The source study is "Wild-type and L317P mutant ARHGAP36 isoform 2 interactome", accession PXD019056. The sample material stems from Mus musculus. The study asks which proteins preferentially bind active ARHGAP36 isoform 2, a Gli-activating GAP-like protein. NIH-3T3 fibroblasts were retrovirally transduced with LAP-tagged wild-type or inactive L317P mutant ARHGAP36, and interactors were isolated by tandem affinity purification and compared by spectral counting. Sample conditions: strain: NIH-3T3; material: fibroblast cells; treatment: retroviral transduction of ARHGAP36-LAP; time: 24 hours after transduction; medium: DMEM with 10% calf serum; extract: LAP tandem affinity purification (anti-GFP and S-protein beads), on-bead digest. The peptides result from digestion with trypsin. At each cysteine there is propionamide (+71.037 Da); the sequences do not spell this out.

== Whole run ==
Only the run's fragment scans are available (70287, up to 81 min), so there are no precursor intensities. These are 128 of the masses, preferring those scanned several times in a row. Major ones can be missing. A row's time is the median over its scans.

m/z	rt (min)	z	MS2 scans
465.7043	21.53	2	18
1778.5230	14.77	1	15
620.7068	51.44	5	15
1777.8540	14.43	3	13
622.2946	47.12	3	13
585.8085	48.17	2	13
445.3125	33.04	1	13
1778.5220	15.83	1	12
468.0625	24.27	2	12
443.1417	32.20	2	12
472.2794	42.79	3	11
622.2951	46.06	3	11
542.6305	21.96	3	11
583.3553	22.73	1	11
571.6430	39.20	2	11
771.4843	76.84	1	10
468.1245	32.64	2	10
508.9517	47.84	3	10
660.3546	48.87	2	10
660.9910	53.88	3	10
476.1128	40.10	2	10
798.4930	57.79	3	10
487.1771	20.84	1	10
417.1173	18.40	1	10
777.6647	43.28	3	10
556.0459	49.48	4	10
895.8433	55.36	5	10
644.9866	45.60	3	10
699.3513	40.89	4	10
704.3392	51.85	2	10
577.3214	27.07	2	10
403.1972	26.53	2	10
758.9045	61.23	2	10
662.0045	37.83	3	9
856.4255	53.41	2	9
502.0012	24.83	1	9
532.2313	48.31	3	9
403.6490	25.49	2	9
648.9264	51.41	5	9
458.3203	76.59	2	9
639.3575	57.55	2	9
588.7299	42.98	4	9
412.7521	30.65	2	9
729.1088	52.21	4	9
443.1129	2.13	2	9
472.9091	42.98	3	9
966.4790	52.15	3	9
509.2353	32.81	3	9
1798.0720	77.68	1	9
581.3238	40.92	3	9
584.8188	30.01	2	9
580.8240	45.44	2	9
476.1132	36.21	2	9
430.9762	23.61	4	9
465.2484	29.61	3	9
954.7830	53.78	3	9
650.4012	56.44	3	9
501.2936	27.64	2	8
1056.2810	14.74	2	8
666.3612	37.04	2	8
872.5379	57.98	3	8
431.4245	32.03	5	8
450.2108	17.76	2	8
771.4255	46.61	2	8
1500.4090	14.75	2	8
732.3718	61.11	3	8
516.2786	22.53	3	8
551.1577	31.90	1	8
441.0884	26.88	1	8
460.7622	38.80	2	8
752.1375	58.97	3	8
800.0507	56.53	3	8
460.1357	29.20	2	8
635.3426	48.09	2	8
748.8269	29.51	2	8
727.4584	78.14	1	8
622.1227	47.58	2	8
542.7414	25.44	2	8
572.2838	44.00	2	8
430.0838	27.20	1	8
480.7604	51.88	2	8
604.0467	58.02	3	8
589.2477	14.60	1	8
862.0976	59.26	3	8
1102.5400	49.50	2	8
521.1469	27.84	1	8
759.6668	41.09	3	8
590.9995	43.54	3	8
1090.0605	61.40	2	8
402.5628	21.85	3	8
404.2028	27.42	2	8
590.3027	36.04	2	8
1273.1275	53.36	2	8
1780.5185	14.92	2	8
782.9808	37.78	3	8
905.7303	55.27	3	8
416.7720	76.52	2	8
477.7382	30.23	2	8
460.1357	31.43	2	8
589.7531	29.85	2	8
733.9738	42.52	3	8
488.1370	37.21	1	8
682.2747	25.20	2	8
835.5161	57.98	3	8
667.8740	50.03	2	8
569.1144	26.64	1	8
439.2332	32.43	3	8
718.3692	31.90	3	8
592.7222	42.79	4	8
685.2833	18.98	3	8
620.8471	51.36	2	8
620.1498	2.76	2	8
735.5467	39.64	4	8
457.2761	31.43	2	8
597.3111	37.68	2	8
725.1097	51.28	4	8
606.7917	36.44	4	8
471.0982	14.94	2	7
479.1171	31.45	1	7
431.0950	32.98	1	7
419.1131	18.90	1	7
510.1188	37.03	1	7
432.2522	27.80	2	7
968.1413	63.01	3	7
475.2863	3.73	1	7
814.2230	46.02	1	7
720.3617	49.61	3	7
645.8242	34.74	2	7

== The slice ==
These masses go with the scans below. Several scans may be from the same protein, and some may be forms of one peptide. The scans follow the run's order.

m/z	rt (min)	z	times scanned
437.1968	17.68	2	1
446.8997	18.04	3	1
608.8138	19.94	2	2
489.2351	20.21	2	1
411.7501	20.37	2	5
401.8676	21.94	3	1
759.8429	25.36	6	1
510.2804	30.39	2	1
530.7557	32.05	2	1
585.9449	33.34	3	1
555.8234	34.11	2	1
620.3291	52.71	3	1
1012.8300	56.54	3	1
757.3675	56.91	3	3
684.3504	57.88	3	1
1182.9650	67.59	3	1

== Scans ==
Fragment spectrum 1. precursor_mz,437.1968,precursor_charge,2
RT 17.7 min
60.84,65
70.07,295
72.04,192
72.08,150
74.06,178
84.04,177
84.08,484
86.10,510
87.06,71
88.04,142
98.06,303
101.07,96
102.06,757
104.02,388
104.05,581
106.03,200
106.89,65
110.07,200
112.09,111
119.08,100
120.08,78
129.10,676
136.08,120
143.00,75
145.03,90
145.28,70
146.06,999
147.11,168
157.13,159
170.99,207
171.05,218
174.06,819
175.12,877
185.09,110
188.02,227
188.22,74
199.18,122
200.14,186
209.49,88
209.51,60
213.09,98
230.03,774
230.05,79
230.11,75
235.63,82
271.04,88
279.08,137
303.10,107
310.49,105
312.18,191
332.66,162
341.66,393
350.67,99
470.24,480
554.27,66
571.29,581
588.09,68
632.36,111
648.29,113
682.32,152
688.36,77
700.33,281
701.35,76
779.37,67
Best candidate: [Acetyl]-METGTHR
Certainty: 99%
Alternative assignments: n/a
Matched peaks: {"y1": 175.12, "y2": 312.18, "y4": 470.24, "y4++": 235.63, "y5": 571.29, "y6": 700.33, "y6++": 350.67, "b1": 174.06, "b2": 303.10, "y5-NH3": 554.27, "y6-H2O": 682.32, "y6-H2O++": 341.66, "a1": 146.06, "T immonium": 74.06, "E-H2O immonium": 84.04, "E immonium": 102.06, "M immonium": 104.05, "H immonium": 110.07, "R-NH3 immonium": 112.09}

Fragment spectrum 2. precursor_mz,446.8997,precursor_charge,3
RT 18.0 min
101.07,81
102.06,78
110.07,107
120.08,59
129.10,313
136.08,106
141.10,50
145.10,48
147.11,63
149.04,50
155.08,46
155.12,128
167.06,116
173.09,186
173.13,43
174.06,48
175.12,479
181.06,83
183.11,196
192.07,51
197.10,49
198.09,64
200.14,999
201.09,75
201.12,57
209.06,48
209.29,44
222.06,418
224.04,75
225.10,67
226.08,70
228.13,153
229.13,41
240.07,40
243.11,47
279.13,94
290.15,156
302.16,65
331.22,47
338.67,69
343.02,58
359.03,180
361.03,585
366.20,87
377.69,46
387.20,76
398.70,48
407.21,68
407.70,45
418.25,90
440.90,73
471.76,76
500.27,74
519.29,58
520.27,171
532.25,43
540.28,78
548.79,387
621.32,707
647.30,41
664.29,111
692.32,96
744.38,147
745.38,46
Best candidate: QNPGNSALPERR
Certainty: 90%
Alternative assignments: n/a
Matched peaks: {"y1": 175.12, "y2": 331.22, "y8++": 471.76, "y9++": 500.27, "y10++": 548.79, "y10+++": 366.20, "b2": 243.11, "y4-NH3": 540.28, "b2-H2O": 225.10, "b2-NH3": 226.08, "a1": 101.07, "precursor-H2O+++": 440.90, "E immonium": 102.06}

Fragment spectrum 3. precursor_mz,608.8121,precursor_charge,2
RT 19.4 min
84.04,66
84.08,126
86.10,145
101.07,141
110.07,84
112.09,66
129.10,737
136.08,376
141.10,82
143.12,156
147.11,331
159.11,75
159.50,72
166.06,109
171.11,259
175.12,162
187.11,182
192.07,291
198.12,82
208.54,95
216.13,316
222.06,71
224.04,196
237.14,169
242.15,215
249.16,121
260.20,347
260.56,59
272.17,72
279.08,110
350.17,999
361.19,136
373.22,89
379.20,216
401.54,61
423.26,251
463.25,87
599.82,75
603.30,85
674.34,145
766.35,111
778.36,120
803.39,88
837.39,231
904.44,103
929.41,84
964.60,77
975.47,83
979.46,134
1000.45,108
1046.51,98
Best candidate: VAAATEATETPR
Certainty: 99%
Alternative assignments: n/a
Matched peaks: {"y1": 175.12, "y2": 272.17, "y3": 373.22, "y5": 603.30, "y6": 674.34, "y7": 803.39, "y8": 904.44, "y9": 975.47, "y10": 1046.51, "b2": 171.11, "b3": 242.15, "a2": 143.12, "E-H2O immonium": 84.04, "R-NH3 immonium": 112.09}

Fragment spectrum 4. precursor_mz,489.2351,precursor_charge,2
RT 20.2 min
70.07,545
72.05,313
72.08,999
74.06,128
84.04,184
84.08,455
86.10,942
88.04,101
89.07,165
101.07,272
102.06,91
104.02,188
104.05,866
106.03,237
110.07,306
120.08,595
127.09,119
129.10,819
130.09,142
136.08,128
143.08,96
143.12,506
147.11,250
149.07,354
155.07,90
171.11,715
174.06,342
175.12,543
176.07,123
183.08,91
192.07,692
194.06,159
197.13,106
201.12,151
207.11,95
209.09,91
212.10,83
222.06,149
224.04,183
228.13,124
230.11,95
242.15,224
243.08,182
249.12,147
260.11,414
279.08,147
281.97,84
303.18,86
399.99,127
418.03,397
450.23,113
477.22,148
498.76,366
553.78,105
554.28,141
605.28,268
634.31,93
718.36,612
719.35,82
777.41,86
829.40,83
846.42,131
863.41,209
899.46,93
Best candidate: MQLQCQR
Certainty: 99%
Alternative assignments: n/a
Matched peaks: {"y1": 175.12, "y2": 303.18, "y3": 477.22, "y4": 605.28, "y5": 718.36, "y6": 846.42, "b2": 260.11, "y6-NH3": 829.40, "b2-NH3": 243.08, "Q-NH3 immonium": 84.04, "L/I immonium": 86.10, "Q immonium": 101.07, "M immonium": 104.05}

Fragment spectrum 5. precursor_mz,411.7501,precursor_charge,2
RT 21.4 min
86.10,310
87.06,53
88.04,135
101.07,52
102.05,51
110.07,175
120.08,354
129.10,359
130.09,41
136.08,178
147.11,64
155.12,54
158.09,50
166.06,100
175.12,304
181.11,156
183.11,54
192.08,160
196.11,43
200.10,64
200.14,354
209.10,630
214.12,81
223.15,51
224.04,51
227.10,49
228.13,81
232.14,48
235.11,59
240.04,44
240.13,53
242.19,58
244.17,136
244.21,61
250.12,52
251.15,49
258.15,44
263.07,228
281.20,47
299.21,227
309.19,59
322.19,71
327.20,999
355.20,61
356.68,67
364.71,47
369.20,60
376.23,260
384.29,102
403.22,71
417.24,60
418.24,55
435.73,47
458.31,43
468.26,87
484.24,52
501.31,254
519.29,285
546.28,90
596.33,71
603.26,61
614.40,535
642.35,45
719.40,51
Best candidate: AHINLVR
Certainty: 95%
Alternative assignments: n/a
Matched peaks: {"y1": 175.12, "y4": 501.31, "y5": 614.40, "y6++": 376.23, "b2": 209.10, "b3": 322.19, "y1-NH3": 158.09, "a2": 181.11, "internal-NLV": 327.20, "L/I immonium": 86.10, "N immonium": 87.06, "H immonium": 110.07}

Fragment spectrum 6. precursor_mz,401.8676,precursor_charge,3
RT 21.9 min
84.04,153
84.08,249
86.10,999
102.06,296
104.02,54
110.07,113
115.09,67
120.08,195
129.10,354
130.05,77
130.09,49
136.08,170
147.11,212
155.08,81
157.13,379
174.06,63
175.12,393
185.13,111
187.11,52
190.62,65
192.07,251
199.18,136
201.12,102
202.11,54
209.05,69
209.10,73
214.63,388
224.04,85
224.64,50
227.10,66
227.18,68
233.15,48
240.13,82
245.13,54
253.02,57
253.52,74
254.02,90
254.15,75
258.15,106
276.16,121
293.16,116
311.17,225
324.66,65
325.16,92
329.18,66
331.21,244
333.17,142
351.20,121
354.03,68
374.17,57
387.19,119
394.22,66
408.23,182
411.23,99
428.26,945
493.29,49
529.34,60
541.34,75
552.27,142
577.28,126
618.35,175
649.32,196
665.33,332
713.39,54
Best candidate: EKAPEPFEEK
Certainty: 99%
Alternative assignments: n/a
Matched peaks: {"y1": 147.11, "y2": 276.16, "y4": 552.27, "y5": 649.32, "y5++": 325.16, "b2": 258.15, "b3": 329.18, "y1-H2O": 129.10, "y1-NH3": 130.09, "y3-H2O": 387.19, "b2-H2O": 240.13, "b3-H2O": 311.17, "b4-H2O": 408.23, "a1": 102.06, "internal-EPF": 374.17, "E-H2O immonium": 84.04, "K-NH3 immonium": 84.08, "F immonium": 120.08}
Probable co-eluting peptide: KGHAVGDIPGVR, 3+, precursor 402.56. Ions: y1 175.12, y3 331.21, b4 394.22, y4 428.26, b5 493.29, y5 541.34, b7 665.33, y7 713.39

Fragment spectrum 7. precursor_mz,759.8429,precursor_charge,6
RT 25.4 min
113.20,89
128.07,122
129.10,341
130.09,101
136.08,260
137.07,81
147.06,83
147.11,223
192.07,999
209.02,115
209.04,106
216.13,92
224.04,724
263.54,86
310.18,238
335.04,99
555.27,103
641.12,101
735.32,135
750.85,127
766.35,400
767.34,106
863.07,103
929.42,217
Best candidate: no confident match

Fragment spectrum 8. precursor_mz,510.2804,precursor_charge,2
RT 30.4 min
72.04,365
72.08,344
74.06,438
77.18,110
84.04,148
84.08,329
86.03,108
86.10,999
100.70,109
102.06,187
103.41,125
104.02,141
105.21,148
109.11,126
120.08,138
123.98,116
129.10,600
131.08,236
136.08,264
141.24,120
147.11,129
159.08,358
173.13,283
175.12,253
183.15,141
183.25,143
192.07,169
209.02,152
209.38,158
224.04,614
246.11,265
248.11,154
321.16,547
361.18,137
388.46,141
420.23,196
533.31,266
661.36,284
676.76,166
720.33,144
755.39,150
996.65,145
Best candidate: TGSLQLVCK
Certainty: 99%
Alternative assignments: n/a
Matched peaks: {"y1": 147.11, "y2": 321.16, "y3": 420.23, "y4": 533.31, "y5": 661.36, "b2": 159.08, "b3": 246.11, "y1-H2O": 129.10, "a1": 74.06, "a2": 131.08, "V immonium": 72.08, "Q-NH3 immonium": 84.04, "K-NH3 immonium": 84.08, "L/I immonium": 86.10}

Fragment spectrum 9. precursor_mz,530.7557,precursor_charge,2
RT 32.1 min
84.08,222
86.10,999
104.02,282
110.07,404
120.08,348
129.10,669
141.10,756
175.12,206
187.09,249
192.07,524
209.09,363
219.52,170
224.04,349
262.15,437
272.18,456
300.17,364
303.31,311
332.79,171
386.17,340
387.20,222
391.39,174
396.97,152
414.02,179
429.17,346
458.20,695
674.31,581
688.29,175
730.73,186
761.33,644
Best candidate: LWSPAEDSR
Certainty: 99%
Alternative assignments: n/a
Matched peaks: {"y1": 175.12, "y2": 262.15, "y6": 674.31, "y7": 761.33, "b2": 300.17, "b3": 387.20, "a2": 272.18, "L/I immonium": 86.10}

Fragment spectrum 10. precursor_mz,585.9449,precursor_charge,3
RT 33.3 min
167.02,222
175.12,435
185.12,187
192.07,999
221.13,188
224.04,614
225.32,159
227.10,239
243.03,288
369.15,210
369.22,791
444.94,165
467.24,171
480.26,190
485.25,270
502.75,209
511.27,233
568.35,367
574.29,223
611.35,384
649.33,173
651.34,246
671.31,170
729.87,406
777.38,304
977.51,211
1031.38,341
Best candidate: QREDEEDELEIPPR at M+1
Certainty: 60%
Alternative assignments: n/a
Matched peaks: {"y1": 175.12, "y3": 369.22, "y3++": 185.12, "y5": 611.35, "y11++": 671.31, "b8": 1031.38}

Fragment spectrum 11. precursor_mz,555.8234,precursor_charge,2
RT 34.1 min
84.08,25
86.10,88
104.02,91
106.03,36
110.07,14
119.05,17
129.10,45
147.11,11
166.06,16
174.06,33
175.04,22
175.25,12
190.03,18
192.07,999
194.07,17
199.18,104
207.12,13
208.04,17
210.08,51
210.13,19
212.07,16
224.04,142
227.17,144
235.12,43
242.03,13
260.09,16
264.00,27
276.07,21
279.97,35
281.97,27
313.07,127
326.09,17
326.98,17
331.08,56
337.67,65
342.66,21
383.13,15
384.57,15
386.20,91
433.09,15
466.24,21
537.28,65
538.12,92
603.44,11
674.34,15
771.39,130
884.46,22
Best candidate: LLLPHAGYAR
Certainty: 99%
Alternative assignments: n/a
Matched peaks: {"y4": 466.24, "y5": 537.28, "y6": 674.34, "y6++": 337.67, "y7": 771.39, "y7++": 386.20, "y8": 884.46, "b2": 227.17, "a2": 199.18, "L/I immonium": 86.10, "H immonium": 110.07}

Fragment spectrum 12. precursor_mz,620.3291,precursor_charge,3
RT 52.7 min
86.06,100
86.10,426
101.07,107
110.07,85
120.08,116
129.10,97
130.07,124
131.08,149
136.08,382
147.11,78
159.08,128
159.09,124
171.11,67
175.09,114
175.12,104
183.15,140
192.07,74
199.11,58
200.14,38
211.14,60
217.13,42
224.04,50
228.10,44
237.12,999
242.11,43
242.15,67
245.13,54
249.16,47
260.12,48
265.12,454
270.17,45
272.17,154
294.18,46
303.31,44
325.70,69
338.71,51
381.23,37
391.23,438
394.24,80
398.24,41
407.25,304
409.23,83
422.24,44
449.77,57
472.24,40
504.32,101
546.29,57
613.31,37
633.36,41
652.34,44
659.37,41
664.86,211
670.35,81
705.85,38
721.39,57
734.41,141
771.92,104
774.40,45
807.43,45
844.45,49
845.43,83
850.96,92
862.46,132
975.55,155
Best candidate: SASATLPSRVEGWAALSR
Certainty: 90%
Alternative assignments: n/a
Matched peaks: {"y1": 175.12, "y12++": 664.86, "y13++": 721.39, "y14++": 771.92, "y15++": 807.43, "y16++": 850.96, "b2": 159.08, "b3-H2O": 228.10, "a2": 131.08, "internal-SAT-H2O": 242.11, "internal-SAT": 260.12, "L/I immonium": 86.10, "W immonium": 159.09}

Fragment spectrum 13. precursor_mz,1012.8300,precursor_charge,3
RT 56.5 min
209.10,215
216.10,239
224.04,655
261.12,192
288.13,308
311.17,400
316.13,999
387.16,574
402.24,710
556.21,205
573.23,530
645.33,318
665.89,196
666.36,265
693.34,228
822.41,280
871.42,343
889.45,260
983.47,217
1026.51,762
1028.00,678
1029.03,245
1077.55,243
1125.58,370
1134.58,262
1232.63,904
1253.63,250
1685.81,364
Best candidate: WEAGEPVNVGAQLTTETQVHMLQDGVAR
Certainty: 90%
Alternative assignments: n/a
Matched peaks: {"y4": 402.24, "y6": 645.33, "y8": 889.45, "y9": 1026.51, "y10": 1125.58, "y11": 1253.63, "y15": 1685.81, "y19++": 1028.00, "y20++": 1077.55, "y21++": 1134.58, "y23++": 1232.63, "b2": 316.13, "b3": 387.16, "b5": 573.23, "a2": 288.13, "internal-PVN": 311.17}

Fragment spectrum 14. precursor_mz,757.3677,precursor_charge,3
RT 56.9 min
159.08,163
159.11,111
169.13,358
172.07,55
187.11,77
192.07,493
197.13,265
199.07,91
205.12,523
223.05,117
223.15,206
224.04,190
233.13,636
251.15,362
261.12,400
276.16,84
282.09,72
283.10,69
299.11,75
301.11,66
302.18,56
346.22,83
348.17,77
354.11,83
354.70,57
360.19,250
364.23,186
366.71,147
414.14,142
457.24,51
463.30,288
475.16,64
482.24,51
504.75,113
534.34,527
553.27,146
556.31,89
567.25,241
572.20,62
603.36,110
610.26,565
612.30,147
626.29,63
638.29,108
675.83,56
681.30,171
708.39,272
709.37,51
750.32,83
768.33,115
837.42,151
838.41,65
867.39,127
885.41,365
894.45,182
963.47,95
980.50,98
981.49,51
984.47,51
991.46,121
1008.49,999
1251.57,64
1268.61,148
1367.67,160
Best candidate: M[Oxidation]YNGIGLP[Oxidation]TPRGSGTNGYVQR
Certainty: 15%
Alternative assignments: M[Oxidation]YNGIGLPTP[Oxidation]RGSGTNGYVQR (confidence 15%)
The peaks do not settle the modification site.
Matched peaks (top candidate): {"y7": 837.42, "y8": 894.45, "y9": 981.49, "y16++": 838.41, "y19++": 980.50, "b19++": 984.47, "y9-H2O": 963.47, "y9-H2O++": 482.24}

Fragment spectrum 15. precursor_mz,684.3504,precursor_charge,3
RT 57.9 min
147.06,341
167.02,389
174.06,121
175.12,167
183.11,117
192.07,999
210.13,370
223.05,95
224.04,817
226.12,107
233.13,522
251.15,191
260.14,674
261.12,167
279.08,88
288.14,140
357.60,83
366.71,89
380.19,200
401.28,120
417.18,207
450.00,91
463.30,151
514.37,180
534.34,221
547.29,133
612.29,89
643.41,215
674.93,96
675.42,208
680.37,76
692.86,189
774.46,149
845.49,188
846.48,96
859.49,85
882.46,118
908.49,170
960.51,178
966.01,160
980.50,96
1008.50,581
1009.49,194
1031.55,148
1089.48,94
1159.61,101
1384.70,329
Best candidate: CLEIHPQQADAMELLLR
Certainty: 99%
Alternative assignments: n/a
Matched peaks: {"y1": 175.12, "y3": 401.28, "y4": 514.37, "y5": 643.41, "y6": 774.46, "y7": 845.49, "y8": 960.51, "y9": 1031.55, "y10": 1159.61, "y12": 1384.70, "y12++": 692.86, "y15++": 882.46, "b2": 288.14, "b3": 417.18, "a1": 147.06, "a2": 260.14, "internal-EIH": 380.19}

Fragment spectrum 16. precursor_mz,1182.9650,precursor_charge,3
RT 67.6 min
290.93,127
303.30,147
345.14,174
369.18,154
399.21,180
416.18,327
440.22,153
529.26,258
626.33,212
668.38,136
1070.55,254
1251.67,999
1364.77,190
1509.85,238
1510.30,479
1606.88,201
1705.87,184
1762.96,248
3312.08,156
Best candidate: ALDSAAPTFLLEQQLWGVELLPSSLQAGLVSHR
Certainty: 60%
Alternative assignments: n/a
Matched peaks: {"y3": 399.21, "y6": 668.38, "y12": 1251.67, "y12++": 626.33, "y13": 1364.77, "y15": 1606.88, "y17": 1762.96, "y27++": 1509.85, "b6": 529.26, "b4-H2O": 369.18, "b5-H2O": 440.22, "internal-DSAA": 345.14}

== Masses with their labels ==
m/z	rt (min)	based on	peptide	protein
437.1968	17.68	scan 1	[Acetyl]-METGTHR	Ppp1r15b
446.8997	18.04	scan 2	QNPGNSALPERR	Ppp1r15b
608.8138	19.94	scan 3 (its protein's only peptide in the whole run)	VAAATEATETPR	Armcx2 (rests on one peptide)
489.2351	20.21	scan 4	MQLQCQR	Safb2
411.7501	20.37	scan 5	AHINLVR	Rrp12
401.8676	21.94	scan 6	EKAPEPFEEK	Mrpl2
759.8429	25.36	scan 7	not assigned	-
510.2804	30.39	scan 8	TGSLQLVCK	Zfp91
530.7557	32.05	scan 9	LWSPAEDSR	Adamtsl5
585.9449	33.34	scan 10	QREDEEDELEIPPR at M+1 (uncertain)	Rrp12, if the peptide is right
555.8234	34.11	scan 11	LLLPHAGYAR	Adamtsl5
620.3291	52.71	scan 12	SASATLPSRVEGWAALSR	Riox1
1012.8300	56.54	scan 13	WEAGEPVNVGAQLTTETQVHMLQDGVAR	Riox1
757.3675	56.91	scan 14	M[Oxidation]YNGIGLP[Oxidation]TPRGSGTNGYVQR (only a guess)	Srrm2, if the peptide is right
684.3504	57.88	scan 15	CLEIHPQQADAMELLLR	Riox1
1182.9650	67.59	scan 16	ALDSAAPTFLLEQQLWGVELLPSSLQAGLVSHR (uncertain)	Ppp1r15b, if the peptide is right

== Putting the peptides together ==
- Scans 1 and 2: 2 peptides of Protein phosphatase 1 regulatory subunit 15B (Ppp1r15b, Q8BFW3). These scans cover residues 1-7 and 42-53 of its 697 residues. Scan 16 may belong here too.
- Scans 9 and 11: 2 peptides of ADAMTS-like 5 (Adamtsl5, D3Z689). These scans cover residues 457-475 of its 485 residues.
- Scans 12, 13 and 15: 3 peptides of Ribosomal oxygenase 1 (Riox1, Q9JJF3). These scans cover residues 105-122, 492-519 and 546-562 of its 603 residues.